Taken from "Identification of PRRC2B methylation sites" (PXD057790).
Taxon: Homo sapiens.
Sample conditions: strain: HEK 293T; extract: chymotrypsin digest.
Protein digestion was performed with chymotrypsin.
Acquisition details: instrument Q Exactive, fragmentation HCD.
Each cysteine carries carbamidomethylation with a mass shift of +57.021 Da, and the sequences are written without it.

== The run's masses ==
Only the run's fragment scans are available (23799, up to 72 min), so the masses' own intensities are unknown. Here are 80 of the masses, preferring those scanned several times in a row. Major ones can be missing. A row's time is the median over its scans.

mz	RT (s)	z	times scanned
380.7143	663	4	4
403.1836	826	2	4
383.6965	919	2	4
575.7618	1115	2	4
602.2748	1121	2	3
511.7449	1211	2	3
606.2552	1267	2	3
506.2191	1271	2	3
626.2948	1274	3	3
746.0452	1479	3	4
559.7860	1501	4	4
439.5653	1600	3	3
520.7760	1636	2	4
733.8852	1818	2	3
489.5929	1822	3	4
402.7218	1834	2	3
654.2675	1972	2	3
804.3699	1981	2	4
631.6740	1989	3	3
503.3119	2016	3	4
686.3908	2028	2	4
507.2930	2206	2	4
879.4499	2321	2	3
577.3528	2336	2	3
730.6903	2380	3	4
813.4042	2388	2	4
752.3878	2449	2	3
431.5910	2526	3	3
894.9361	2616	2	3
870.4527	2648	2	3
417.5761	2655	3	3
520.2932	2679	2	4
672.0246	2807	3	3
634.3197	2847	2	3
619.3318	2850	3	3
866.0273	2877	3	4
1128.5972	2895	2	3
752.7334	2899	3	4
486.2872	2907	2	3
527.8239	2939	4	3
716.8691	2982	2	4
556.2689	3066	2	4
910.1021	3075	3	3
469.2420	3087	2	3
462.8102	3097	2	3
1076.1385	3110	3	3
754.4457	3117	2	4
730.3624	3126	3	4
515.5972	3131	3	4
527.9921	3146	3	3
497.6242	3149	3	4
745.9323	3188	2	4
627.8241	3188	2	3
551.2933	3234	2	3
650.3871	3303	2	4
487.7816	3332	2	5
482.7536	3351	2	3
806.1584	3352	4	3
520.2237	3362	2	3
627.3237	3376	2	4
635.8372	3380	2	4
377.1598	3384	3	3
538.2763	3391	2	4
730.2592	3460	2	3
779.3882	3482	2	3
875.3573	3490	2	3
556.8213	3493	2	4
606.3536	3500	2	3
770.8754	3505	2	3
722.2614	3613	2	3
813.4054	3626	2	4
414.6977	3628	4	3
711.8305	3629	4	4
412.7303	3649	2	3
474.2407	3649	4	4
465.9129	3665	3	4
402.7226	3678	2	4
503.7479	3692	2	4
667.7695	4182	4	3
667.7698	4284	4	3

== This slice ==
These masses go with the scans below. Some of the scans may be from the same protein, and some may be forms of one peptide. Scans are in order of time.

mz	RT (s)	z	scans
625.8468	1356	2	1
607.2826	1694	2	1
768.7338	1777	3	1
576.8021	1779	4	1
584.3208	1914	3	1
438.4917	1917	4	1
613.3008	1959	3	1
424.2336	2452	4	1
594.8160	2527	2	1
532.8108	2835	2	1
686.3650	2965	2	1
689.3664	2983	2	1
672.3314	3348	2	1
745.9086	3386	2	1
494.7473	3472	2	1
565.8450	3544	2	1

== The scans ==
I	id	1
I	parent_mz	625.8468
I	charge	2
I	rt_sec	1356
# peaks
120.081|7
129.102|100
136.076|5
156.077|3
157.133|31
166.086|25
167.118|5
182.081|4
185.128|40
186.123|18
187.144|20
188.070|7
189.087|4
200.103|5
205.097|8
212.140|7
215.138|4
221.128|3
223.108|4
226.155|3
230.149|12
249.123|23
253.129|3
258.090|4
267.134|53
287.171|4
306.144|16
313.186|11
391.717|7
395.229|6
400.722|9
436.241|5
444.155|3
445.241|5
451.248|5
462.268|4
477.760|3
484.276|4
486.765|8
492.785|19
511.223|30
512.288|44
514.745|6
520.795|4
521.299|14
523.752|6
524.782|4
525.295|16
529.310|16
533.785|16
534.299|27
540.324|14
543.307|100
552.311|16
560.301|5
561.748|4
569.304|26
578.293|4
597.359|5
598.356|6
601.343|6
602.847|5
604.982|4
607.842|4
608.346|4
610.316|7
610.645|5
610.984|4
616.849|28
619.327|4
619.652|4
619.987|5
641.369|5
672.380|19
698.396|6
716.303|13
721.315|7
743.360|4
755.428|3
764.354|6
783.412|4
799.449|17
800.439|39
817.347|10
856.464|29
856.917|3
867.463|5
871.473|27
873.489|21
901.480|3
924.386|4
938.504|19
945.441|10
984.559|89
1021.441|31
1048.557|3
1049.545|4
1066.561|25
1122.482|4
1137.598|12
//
Peptide: IAQARTGTGKTF
Match confidence: near certain, 99%
Labelled peaks: 120.081 (immonium F), 157.133 (a2), 166.086 (y1), 167.118 (b2-18), 185.128 (b2), 186.123 (int GK), 200.103 (int AQ), 212.140 (int KT-18), 230.149 (int KT), 249.123 (y2-18), 267.134 (y2), 287.171 (int TGK), 313.186 (b3), 395.229 (y3), 492.785 (b10(2+)), 524.782 (y10-18(2+)), 533.785 (y10(2+)), 534.299 (b11-18(2+)), 540.324 (b5), 543.307 (b11(2+)), 560.301 (y11-18(2+)), 569.304 (y11(2+)), 610.316 (y6), 641.369 (b6), 698.396 (b7), 856.464 (b9), 867.463 (y8), 938.504 (y9), 984.559 (b10), 1048.557 (y10-18), 1049.545 (y10-17), 1066.561 (y10), 1137.598 (y11)

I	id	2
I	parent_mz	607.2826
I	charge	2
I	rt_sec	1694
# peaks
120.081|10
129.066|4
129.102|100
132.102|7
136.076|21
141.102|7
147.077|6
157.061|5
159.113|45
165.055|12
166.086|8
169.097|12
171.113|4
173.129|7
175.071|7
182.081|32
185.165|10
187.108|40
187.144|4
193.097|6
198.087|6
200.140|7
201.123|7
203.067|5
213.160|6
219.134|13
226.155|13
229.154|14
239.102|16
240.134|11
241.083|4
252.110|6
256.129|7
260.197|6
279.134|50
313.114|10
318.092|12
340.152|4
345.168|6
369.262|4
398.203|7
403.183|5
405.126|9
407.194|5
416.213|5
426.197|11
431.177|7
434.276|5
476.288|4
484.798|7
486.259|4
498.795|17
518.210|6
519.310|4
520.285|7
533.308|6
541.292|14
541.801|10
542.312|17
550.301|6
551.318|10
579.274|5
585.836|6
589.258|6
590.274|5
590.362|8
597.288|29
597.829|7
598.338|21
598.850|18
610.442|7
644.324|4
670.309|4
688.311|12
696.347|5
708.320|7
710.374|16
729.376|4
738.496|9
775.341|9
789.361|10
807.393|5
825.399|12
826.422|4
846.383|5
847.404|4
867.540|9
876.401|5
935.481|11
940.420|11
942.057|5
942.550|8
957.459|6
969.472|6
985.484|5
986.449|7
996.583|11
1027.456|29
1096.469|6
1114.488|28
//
Peptide: VSSDDIKETGY
Match confidence: near certain, 99%
Labelled peaks: 136.076 (immonium Y), 159.113 (a2), 169.097 (b2-18), 182.081 (y1), 187.108 (b2), 239.102 (y2), 256.129 (b3-18), 318.092 (int SDD), 340.152 (y3), 405.126 (int SSDD), 416.213 (int KETG), 431.177 (int SDDI), 486.259 (int DIKE), 579.274 (y5-18), 597.288 (y5), 710.374 (y6), 807.393 (y7-18), 825.399 (y7), 940.420 (y8), 957.459 (b9-18), 1027.456 (y9), 1096.469 (y10-18), 1114.488 (y10)

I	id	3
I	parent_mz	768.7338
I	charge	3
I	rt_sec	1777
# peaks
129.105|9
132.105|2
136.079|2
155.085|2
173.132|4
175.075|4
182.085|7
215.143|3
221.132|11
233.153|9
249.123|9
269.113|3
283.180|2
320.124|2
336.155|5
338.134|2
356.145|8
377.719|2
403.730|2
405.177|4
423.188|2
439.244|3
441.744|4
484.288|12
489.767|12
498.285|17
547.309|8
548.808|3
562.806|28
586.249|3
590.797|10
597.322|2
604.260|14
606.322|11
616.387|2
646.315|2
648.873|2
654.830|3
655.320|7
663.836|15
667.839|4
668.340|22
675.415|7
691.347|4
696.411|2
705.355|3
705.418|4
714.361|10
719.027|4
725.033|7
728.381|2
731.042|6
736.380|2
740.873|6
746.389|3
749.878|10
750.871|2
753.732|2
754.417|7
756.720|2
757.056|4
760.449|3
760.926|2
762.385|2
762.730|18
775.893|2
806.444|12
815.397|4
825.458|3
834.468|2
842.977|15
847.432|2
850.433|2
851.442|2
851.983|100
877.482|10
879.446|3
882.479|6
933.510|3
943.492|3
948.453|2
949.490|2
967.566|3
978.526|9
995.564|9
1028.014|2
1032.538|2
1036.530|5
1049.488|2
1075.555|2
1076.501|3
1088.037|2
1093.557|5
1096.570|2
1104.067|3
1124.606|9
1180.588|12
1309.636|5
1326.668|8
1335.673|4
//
Peptide: PGKLRSDAGLESDTAMKKGETL
Match confidence: near certain, 99%
Labelled peaks: 403.730 (y7(2+)), 439.244 (y8(2+)), 441.744 (b9(2+)), 489.767 (y9(2+)), 498.285 (b10(2+)), 547.309 (y5), 562.806 (b11(2+)), 590.797 (y11(2+)), 597.322 (b12-18(2+)), 606.322 (b12(2+)), 646.315 (y12-18(2+)), 654.830 (b13-18(2+)), 655.320 (y12(2+)), 663.836 (b13(2+)), 705.355 (b14-18(2+)), 714.361 (b14(2+)), 736.380 (y21(3+)), 740.873 (b15-18(2+)), 749.878 (b15(2+)), 754.417 (b7), 762.730 (precursor-18(3+)), 775.893 (y15(2+)), 806.444 (y7), 815.397 (b16(2+)), 825.458 (b8), 877.482 (y8), 879.446 (b17(2+)), 882.479 (b9), 943.492 (b18(2+)), 967.566 (a10), 978.526 (y9), 995.564 (b10), 1028.014 (b20-17(2+)), 1036.530 (b20(2+)), 1075.555 (y20(2+)), 1093.557 (y10), 1104.067 (y21(2+)), 1124.606 (b11), 1180.588 (y11), 1309.636 (y12), 1326.668 (b13)

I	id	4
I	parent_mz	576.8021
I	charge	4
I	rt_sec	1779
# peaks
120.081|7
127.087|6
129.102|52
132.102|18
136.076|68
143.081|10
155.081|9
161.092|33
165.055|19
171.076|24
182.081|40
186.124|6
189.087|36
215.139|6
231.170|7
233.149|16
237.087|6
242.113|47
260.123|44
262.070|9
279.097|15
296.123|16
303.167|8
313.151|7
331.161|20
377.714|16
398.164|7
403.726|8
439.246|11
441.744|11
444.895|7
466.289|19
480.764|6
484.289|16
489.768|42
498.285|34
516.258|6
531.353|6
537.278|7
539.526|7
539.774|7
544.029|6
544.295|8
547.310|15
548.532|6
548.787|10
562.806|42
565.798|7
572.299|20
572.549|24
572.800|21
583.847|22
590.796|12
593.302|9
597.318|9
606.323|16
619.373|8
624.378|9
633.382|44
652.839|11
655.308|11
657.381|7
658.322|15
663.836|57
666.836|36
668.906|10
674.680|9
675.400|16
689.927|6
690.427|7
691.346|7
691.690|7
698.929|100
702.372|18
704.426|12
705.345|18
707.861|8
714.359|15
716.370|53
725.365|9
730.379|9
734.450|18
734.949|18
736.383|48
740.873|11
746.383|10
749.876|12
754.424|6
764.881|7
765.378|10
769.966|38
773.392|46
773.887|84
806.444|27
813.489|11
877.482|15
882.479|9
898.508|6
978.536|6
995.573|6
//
The same neutral mass as scan 3, at another charge and at about the same time. The peaks in common include scan 3's y7, y7(2+), y8, y8(2+), y9, y9(2+), y11(2+) and y21(3+).
Peptide: PGKLRSDAGLESDTAMKKGETL
Match confidence: near certain, 99%
Labelled peaks: 127.087 (a2), 132.102 (y1), 155.081 (b2), 215.139 (y2-18), 233.149 (y2), 377.714 (b7(2+)), 403.726 (y7(2+)), 439.246 (y8(2+)), 441.744 (b9(2+)), 480.764 (y9-18(2+)), 489.768 (y9(2+)), 498.285 (b10(2+)), 547.310 (y5), 562.806 (b11(2+)), 572.299 (precursor-18(4+)), 572.549 (precursor-17(4+)), 572.800 (precursor-17(4+) isotope), 590.796 (y11(2+)), 597.318 (b12-18(2+)), 606.323 (b12(2+)), 663.836 (b13(2+)), 674.680 (y19(3+)), 675.400 (y6), 691.346 (b20(3+)), 714.359 (b14(2+)), 736.383 (y21(3+)), 740.873 (b15-18(2+)), 749.876 (b15(2+)), 754.424 (b7), 806.444 (y7), 877.482 (y8), 882.479 (b9), 978.536 (y9), 995.573 (b10)

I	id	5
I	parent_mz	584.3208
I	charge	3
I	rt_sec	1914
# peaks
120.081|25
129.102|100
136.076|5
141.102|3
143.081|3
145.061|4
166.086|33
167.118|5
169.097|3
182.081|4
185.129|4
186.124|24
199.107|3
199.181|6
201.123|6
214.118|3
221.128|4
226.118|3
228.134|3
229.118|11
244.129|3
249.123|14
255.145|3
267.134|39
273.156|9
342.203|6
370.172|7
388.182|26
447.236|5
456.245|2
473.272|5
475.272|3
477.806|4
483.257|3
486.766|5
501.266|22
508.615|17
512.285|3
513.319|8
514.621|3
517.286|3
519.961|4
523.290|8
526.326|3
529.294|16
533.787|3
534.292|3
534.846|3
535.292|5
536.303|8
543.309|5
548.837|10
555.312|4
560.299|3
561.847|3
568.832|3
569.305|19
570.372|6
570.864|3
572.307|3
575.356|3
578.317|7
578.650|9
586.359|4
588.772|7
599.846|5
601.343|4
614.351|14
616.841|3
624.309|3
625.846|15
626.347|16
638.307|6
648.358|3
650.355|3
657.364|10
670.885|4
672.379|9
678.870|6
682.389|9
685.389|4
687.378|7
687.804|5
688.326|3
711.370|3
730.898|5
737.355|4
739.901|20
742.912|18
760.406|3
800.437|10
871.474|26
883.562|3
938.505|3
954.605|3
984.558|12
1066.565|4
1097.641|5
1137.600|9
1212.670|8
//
Compared with scan 1, this peptide measures about 500.26 Da heavier. The peaks in common include scan 1's y1, y2, y9, y10, y10(2+), y11 and y11(2+). Shifted by that mass, divided by the ion's charge: scan 1's b2 to 685.389 (b7 here), b10(2+) to 742.912 (b15(2+) here).
Peptide: SGKDLIAQARTGTGKTF
Match confidence: near certain, 99%
Labelled peaks: 120.081 (immonium F), 145.061 (b2), 166.086 (y1), 185.129 (int IA), 186.124 (int GK), 201.123 (int DL-28), 229.118 (int DL), 244.129 (int KD), 249.123 (y2-18), 255.145 (b3-18), 267.134 (y2), 273.156 (b3), 342.203 (int DLI), 370.172 (b4-18), 388.182 (b4), 473.272 (a5), 483.257 (b5-18), 501.266 (b5), 512.285 (b10-17(2+)), 533.787 (y10(2+)), 534.292 (y10(2+) isotope), 535.292 (y5-18), 536.303 (y15(3+)), 555.312 (y16(3+)), 560.299 (y11-18(2+)), 569.305 (y11(2+)), 578.317 (precursor-18(3+)), 578.650 (precursor-17(3+)), 586.359 (a6), 614.351 (b6), 616.841 (y12-18(2+)), 625.846 (y12(2+)), 626.347 (y12(2+) isotope), 650.355 (b13(2+)), 678.870 (b14(2+)), 682.389 (y13(2+)), 685.389 (b7), 711.370 (y7), 730.898 (y14-18(2+)), 739.901 (y14(2+)), 742.912 (b15(2+)), 938.505 (y9), 1066.565 (y10), 1137.600 (y11)

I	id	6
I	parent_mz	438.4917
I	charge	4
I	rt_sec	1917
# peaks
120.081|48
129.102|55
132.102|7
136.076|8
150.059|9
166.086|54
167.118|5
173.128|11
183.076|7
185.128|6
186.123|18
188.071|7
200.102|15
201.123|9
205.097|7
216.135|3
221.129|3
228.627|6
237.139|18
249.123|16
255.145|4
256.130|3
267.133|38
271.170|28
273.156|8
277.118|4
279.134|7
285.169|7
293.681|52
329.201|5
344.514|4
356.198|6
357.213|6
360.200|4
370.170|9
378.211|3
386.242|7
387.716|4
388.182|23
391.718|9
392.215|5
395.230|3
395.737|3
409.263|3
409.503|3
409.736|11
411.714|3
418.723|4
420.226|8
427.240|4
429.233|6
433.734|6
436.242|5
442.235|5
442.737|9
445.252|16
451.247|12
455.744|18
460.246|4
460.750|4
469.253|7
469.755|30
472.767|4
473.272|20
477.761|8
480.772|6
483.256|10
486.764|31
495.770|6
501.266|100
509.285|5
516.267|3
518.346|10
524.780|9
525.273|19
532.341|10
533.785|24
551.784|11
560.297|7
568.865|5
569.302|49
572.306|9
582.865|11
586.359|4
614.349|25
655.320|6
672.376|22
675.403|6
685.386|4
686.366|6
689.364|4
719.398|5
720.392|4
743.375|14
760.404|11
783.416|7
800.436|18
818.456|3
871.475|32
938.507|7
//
Same neutral mass as scan 5, at another charge and at about the same time. The peaks in common include that scan's b5, b6, b7, y1, y2, y9, y10(2+) and y11(2+).
Peptide: SGKDLIAQARTGTGKTF
Match confidence: near certain, 99%
Labelled peaks: 120.081 (immonium F), 166.086 (y1), 185.128 (int IA), 186.123 (int GK), 200.102 (int AQ), 249.123 (y2-18), 255.145 (b3-18), 256.130 (b3-17), 267.133 (y2), 273.156 (b3), 357.213 (int KDL), 370.170 (b4-18), 388.182 (b4), 395.230 (y3), 427.240 (int AQAR), 433.734 (b9-18(2+)), 460.750 (y9-18(2+)), 469.755 (y9(2+)), 473.272 (a5), 483.256 (b5-18), 501.266 (b5), 524.780 (y10-18(2+)), 525.273 (y10-17(2+)), 533.785 (y10(2+)), 560.297 (y11-18(2+)), 569.302 (y11(2+)), 586.359 (a6), 614.349 (b6), 685.386 (b7), 938.507 (y9)

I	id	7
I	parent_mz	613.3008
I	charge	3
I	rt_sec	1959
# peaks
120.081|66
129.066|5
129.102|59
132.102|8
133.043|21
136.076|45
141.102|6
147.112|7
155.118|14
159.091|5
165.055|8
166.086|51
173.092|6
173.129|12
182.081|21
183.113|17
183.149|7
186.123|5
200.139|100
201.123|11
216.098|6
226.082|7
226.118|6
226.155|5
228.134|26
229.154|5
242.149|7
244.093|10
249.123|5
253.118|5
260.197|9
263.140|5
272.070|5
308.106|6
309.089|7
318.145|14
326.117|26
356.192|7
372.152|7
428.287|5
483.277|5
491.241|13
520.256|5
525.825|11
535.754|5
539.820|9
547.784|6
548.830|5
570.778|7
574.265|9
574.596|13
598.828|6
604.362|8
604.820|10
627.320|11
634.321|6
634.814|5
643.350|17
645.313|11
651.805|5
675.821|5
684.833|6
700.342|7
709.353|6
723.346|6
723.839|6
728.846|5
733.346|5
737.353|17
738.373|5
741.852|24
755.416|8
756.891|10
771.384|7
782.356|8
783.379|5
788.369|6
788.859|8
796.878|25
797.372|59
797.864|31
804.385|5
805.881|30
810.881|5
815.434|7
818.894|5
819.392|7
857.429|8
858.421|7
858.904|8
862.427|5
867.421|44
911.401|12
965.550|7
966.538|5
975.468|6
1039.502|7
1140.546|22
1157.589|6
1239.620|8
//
Peptide: NLQNEVTKERTAQCF
Match confidence: near certain, 99%
Labelled peaks: 120.081 (immonium F), 133.043 (immonium C(cam)), 166.086 (y1), 173.092 (int TA), 173.129 (int VT-28), 183.113 (int VT-18), 200.139 (a2), 201.123 (int VT), 216.098 (int NE-28), 226.082 (int NE-18), 228.134 (b2), 242.149 (int LQ), 244.093 (int NE), 308.106 (y2-18), 326.117 (y2), 356.192 (b3), 372.152 (int QNE), 520.256 (y8(2+)), 570.778 (y9(2+)), 675.821 (y11-18(2+)), 684.833 (y11(2+)), 733.346 (y12-17(2+)), 741.852 (y12(2+)), 756.891 (b13(2+)), 782.356 (y6), 796.878 (y13-18(2+)), 797.372 (y13-17(2+)), 805.881 (y13(2+)), 862.427 (y14(2+)), 911.401 (y7), 1039.502 (y8), 1140.546 (y9), 1239.620 (y10)

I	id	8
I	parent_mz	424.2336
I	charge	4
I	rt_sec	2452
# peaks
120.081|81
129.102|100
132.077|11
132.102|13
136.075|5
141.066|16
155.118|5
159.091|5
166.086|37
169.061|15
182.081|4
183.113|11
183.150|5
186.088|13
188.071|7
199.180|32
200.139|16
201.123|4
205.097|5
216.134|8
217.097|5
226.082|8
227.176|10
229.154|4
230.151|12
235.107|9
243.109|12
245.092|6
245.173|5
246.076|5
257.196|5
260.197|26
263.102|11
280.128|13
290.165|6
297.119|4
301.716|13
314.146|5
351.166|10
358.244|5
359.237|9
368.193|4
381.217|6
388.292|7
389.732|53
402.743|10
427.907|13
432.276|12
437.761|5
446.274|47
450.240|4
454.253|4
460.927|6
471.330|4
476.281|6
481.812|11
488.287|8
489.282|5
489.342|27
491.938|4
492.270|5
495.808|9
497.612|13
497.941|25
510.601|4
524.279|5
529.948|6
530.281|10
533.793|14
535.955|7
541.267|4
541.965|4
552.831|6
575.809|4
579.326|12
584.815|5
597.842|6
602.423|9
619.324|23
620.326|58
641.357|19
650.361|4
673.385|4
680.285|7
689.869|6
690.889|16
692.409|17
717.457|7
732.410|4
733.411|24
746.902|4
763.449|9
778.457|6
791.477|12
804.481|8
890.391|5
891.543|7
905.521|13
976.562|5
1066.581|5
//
Peptide: ANQVSKDFSDITKKL
Match confidence: near certain, 99%
Labelled peaks: 120.081 (immonium F), 132.102 (y1), 169.061 (b2-17), 186.088 (b2), 245.173 (y4(2+)), 260.197 (y2), 297.119 (b3-17), 301.716 (y5(2+)), 314.146 (b3), 358.244 (int TKK), 388.292 (y3), 402.743 (y7(2+)), 427.907 (y11(3+)), 460.927 (y12(3+)), 471.330 (y4-18), 476.281 (y8(2+)), 489.342 (y4), 533.793 (y9(2+)), 597.842 (y10(2+)), 602.423 (y5), 641.357 (y11(2+)), 690.889 (y12(2+)), 717.457 (y6), 804.481 (y7), 1066.581 (y9)

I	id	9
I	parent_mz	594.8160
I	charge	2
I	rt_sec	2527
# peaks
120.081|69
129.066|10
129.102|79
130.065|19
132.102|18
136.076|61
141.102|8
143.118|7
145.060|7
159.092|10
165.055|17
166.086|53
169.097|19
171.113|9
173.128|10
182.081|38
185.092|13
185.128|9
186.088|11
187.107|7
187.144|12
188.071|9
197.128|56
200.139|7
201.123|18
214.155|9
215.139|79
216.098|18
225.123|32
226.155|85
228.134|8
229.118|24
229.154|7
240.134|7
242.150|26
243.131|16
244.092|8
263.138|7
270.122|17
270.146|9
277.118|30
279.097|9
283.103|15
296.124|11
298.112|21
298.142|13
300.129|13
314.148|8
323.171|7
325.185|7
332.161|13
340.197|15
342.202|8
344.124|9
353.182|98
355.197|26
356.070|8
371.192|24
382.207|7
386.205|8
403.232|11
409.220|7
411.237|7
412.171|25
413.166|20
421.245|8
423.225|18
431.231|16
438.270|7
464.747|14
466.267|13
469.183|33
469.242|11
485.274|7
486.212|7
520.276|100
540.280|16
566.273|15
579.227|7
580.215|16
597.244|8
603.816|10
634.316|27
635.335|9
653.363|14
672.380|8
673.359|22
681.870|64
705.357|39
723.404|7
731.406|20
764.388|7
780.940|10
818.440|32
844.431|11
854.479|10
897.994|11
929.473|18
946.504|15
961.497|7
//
Peptide: ELQLANPKEF
Match confidence: near certain, 99%
Labelled peaks: 120.081 (immonium F), 166.086 (y1), 215.139 (a2), 225.123 (b2-18), 243.131 (b2), 277.118 (y2-18), 340.197 (int NPK), 353.182 (y6(2+)), 355.197 (int PKE), 371.192 (b3), 411.237 (int ANPK), 423.225 (y3), 464.747 (y8-18(2+)), 466.267 (b4-18), 469.242 (int NPKE), 520.276 (y4), 634.316 (y5), 705.357 (y6), 818.440 (y7), 929.473 (y8-17), 946.504 (y8)

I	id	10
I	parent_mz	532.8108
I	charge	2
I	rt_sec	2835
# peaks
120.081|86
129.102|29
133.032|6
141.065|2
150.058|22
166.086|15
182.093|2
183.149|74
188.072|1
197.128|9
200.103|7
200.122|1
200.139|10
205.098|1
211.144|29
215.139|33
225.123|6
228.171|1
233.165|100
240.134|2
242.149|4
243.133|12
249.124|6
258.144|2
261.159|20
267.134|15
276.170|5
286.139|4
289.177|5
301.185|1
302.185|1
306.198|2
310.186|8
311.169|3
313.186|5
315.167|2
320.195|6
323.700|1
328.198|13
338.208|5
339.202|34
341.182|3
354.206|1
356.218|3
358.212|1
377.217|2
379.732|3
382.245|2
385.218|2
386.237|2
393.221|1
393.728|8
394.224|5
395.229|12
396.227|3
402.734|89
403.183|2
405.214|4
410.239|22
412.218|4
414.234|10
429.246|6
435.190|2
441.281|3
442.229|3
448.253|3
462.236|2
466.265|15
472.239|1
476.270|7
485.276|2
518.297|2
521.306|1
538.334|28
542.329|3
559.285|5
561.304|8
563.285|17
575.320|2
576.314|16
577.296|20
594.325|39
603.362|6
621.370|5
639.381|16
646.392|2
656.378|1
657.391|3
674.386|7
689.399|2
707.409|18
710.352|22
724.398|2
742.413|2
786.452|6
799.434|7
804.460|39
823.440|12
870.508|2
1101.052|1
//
Peptide: LFPIQAKTF
Match confidence: near certain, 99%
Labelled peaks: 120.081 (immonium F), 166.086 (y1), 183.149 (int PI-28), 200.103 (int QA), 200.139 (int AK), 211.144 (int PI), 225.123 (y4-17(2+)), 233.165 (a2), 242.149 (int IQ), 249.124 (y2-18), 261.159 (b2), 267.134 (y2), 301.185 (int AKT), 313.186 (int IQA), 328.198 (int QAK), 339.202 (int PIQ), 354.206 (y6(2+)), 358.212 (b3), 377.217 (y3-18), 393.728 (y7-18(2+)), 394.224 (y7-17(2+)), 395.229 (y3), 402.734 (y7(2+)), 410.239 (int PIQA), 429.246 (int QAKT), 441.281 (int IQAK), 448.253 (y4-18), 466.265 (y4), 476.270 (y8(2+)), 538.334 (int PIQAK), 576.314 (y5-18), 577.296 (y5-17), 594.325 (y5), 639.381 (int PIQAKT), 689.399 (y6-18), 707.409 (y6), 786.452 (y7-18), 804.460 (y7)

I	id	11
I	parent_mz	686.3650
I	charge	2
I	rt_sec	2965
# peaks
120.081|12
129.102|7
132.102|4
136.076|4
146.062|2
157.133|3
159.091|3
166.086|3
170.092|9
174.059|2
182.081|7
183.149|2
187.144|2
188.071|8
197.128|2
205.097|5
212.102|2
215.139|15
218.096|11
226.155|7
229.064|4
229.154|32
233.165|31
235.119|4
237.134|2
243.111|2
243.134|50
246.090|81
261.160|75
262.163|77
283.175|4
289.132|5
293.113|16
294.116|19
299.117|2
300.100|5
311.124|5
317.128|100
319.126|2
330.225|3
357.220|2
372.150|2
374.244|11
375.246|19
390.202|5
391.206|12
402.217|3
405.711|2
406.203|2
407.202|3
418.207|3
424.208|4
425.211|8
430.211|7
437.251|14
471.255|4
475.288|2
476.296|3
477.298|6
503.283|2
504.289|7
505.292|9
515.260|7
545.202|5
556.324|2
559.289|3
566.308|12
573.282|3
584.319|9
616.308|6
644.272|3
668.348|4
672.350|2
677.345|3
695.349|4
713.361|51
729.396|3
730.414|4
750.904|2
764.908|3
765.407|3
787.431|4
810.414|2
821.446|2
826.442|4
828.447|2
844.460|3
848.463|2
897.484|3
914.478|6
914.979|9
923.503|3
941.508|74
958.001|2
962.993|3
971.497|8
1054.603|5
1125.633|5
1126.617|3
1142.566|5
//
Peptide: NMAIPGGPKFEPL as its M+1 isotope
Match confidence: near certain, 99%
Labelled peaks: 120.081 (immonium F), 132.102 (y1), 212.102 (int PGG), 218.096 (a2), 229.064 (b2-17), 229.154 (y2), 246.090 (b2), 283.175 (int GPK), 289.132 (a3), 299.117 (b3-18), 300.100 (b3-17), 317.128 (b3), 402.217 (a4), 430.211 (b4), 437.251 (int PGGPK), 471.255 (y9(2+)), 584.319 (int PGGPKF), 677.345 (precursor-17(2+)), 730.414 (y6), 787.431 (y7), 826.442 (y8-18), 844.460 (y8), 923.503 (y9-18), 941.508 (y9), 1125.633 (y11), 1142.566 (b11)

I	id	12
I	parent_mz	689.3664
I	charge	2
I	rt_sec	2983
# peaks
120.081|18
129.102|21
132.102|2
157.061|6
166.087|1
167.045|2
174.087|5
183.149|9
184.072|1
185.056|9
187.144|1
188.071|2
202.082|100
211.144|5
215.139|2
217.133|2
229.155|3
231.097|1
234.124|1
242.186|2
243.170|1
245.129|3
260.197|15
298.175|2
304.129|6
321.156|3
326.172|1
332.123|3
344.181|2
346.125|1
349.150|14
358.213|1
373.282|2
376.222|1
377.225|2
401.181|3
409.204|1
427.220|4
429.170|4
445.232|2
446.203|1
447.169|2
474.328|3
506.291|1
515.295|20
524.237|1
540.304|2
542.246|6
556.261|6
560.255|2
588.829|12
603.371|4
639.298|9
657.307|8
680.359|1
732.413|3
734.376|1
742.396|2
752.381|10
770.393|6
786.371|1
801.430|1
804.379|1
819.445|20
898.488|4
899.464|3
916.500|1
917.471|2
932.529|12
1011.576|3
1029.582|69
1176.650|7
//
Peptide: SNFPISEETIKL
Match confidence: near certain, 99%
Labelled peaks: 120.081 (immonium F), 132.102 (y1), 174.087 (a2), 183.149 (int PI-28), 184.072 (b2-18), 185.056 (b2-17), 187.144 (int TI-28), 202.082 (b2), 211.144 (int PI), 215.139 (int TI), 217.133 (int FP-28), 231.097 (int ET), 242.186 (y2-18), 243.170 (y2-17), 245.129 (int FP), 260.197 (y2), 298.175 (int PIS), 321.156 (a3), 326.172 (int ETI-18), 332.123 (b3-17), 344.181 (int ETI), 346.125 (int SEE), 349.150 (b3), 358.213 (int FPI), 373.282 (y3), 427.220 (int PISE), 446.203 (b4), 447.169 (int SEET), 474.328 (y4), 506.291 (y9-18(2+)), 515.295 (y9(2+)), 556.261 (int PISEE), 588.829 (y10(2+)), 603.371 (y5), 657.307 (int PISEET), 680.359 (precursor-18(2+)), 732.413 (y6), 801.430 (y7-18), 819.445 (y7), 932.529 (y8), 1011.576 (y9-18), 1029.582 (y9), 1176.650 (y10)

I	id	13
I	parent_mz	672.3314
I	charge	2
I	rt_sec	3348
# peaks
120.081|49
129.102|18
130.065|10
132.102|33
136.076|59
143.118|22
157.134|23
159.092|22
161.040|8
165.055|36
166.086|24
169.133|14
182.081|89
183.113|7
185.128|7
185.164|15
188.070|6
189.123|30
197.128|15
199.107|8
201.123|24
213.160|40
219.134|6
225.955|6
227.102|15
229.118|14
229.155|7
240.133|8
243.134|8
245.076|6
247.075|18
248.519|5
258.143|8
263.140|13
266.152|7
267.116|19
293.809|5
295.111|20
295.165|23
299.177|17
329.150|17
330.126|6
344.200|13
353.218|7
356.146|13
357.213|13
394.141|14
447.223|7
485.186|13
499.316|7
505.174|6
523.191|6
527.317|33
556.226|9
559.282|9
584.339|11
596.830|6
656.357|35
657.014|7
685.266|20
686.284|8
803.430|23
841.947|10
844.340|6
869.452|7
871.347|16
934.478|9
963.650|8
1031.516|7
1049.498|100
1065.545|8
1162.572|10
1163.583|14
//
Peptide: KEVGIEFMDLY
Match confidence: near certain, 99%
Labelled peaks: 120.081 (immonium F), 136.076 (immonium Y), 182.081 (y1), 240.133 (b2-18), 258.143 (b2), 295.165 (y2), 357.213 (b3), 394.141 (int FMD), 447.223 (int GIEF), 527.317 (b5), 656.357 (b6), 803.430 (b7), 934.478 (b8), 1049.498 (b9), 1162.572 (b10), 1163.583 (b10 isotope)

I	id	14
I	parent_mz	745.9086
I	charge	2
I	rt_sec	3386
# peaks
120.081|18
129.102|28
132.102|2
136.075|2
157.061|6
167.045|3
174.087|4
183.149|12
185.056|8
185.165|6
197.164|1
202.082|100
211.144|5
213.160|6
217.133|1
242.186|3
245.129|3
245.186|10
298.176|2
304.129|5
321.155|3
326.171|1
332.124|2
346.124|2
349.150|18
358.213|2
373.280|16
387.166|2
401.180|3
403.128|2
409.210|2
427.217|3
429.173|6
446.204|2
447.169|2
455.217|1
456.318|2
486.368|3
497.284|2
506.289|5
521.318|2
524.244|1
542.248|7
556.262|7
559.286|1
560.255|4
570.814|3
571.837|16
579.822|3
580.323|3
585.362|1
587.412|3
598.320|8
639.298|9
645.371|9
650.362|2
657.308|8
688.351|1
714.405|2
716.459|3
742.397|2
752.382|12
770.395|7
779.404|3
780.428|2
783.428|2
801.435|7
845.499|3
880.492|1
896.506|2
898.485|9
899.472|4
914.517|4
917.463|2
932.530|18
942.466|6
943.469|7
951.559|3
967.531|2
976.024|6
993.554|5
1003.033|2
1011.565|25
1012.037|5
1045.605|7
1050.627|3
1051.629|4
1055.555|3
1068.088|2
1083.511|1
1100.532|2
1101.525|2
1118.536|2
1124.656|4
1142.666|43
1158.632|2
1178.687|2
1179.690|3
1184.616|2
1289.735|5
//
Against scan 12, this peptide measures about 113.08 Da heavier. Shared peaks include that scan's b2, b3, b4 and y1. Moved by the same mass: scan 12's y2 to 373.280 (y3 here), y3 to 486.368 (y4 here), y4 to 587.412 (y5 here), y5 to 716.459 (y6 here), y6 to 845.499 (y7 here).
Peptide: SNFPISEETIKLL
Match confidence: near certain, 99%
Labelled peaks: 120.081 (immonium F), 132.102 (y1), 174.087 (a2), 183.149 (int PI-28), 185.056 (b2-17), 202.082 (b2), 211.144 (int PI), 217.133 (int FP-28), 242.186 (int IK), 245.129 (int FP), 245.186 (y2), 298.176 (int PIS), 321.155 (a3), 332.124 (b3-17), 346.124 (int SEE), 349.150 (b3), 358.213 (int FPI), 373.280 (y3), 427.217 (int PISE), 429.173 (b4-17), 446.204 (b4), 447.169 (int SEET), 456.318 (int TIKL), 486.368 (y4), 556.262 (int PISEE), 559.286 (b5), 571.837 (y10(2+)), 587.412 (y5), 645.371 (y11(2+)), 657.308 (int PISEET), 716.459 (y6), 845.499 (y7), 914.517 (y8-18), 932.530 (y8), 1045.605 (y9), 1100.532 (b10-18), 1118.536 (b10), 1124.656 (y10-18), 1142.666 (y10), 1289.735 (y11)
Likely interfering peptide: VLAPTRELAVQIYEEARKF [z=3] - 213.160 (b2), 521.318 (y4), 650.362 (y5), 779.404 (y6), 942.466 (y7), 951.559 (b9), 1050.627 (b10), 1055.555 (y8), 1178.687 (b11)

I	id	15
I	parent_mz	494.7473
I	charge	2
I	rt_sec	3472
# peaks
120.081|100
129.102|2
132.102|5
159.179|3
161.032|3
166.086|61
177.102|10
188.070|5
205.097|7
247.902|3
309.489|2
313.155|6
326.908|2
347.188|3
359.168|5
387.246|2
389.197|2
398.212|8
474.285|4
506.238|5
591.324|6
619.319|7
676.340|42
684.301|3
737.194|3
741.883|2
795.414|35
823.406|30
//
Peptide: SDRFLGFF
Match confidence: very likely, 90%
Labelled peaks: 120.081 (immonium F), 166.086 (y1), 177.102 (int GF-28), 205.097 (int GF), 313.155 (y2), 359.168 (b3), 474.285 (int RFLG), 506.238 (b4), 591.324 (a5), 619.319 (b5), 676.340 (b6), 795.414 (a7), 823.406 (b7)

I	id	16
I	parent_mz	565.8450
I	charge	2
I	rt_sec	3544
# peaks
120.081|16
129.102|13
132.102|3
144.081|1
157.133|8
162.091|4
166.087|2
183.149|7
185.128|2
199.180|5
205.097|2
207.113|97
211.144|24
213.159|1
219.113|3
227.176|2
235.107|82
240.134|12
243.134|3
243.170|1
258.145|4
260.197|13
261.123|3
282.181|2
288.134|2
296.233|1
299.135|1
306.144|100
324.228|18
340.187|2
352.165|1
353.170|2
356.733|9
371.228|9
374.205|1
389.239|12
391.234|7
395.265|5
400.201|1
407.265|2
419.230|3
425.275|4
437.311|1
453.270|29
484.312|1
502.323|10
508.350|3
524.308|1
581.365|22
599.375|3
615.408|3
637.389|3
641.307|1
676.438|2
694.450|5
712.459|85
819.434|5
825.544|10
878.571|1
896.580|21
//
Peptide: SFAIPLIEKL
Match confidence: near certain, 99%
Labelled peaks: 120.081 (immonium F), 132.102 (y1), 157.133 (int AI-28), 183.149 (int IP-28), 185.128 (int AI), 199.180 (int LI-28), 207.113 (a2), 211.144 (int IP), 219.113 (int FA), 227.176 (int LI), 235.107 (b2), 240.134 (int EK-18), 243.134 (int IE), 243.170 (y2-17), 258.145 (int EK), 260.197 (y2), 282.181 (int AIP), 288.134 (b3-18), 306.144 (b3), 324.228 (int IPL), 356.733 (y6(2+)), 371.228 (y3-18), 389.239 (y3), 391.234 (a4), 395.265 (int AIPL), 419.230 (b4), 437.311 (int IPLI), 453.270 (int PLIE), 484.312 (y4-18), 502.323 (y4), 581.365 (int PLIEK), 615.408 (y5), 694.450 (y6-18), 712.459 (y6), 825.544 (y7), 878.571 (y8-18), 896.580 (y8)

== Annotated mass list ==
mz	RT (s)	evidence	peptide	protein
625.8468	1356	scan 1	IAQARTGTGKTF	DDX21 (or a close relative)
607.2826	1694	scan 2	VSSDDIKETGY	PRPF8
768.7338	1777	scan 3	PGKLRSDAGLESDTAMKKGETL	DDX21
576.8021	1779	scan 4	PGKLRSDAGLESDTAMKKGETL	DDX21
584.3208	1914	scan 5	SGKDLIAQARTGTGKTF	DDX21
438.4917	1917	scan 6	SGKDLIAQARTGTGKTF	DDX21
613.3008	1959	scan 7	NLQNEVTKERTAQCF	PRPF8
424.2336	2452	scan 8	ANQVSKDFSDITKKL	DDX21
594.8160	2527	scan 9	ELQLANPKEF	PRPF8
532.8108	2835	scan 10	LFPIQAKTF	DDX21
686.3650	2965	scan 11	NMAIPGGPKFEPL as its M+1 isotope	PRPF8
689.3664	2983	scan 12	SNFPISEETIKL	DDX21 (or a close relative)
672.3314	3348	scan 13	KEVGIEFMDLY	PRPF8
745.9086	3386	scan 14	SNFPISEETIKLL	DDX21 (or a close relative)
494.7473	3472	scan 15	SDRFLGFF	PRPF8
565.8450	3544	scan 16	SFAIPLIEKL	DDX21

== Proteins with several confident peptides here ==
- Scans 1, 3, 4, 5, 6, 8, 10, 12, 14 and 16: 8 peptides of Nucleolar RNA helicase 2 (DDX21, Q9NR30). These scans cover residues 2-23, 189-201, 209-217, 222-248 and 273-287 of its 783 residues. 3 of the peptides could also come from a close relative.
- Scans 2, 7, 9, 11, 13 and 15: 6 peptides of Pre-mRNA-processing-splicing factor 8 (PRPF8, Q6P2Q9). These scans cover residues 270-282, 892-902, 1215-1229, 2092-2102, 2264-2271 and 2295-2304 of its 2335 residues.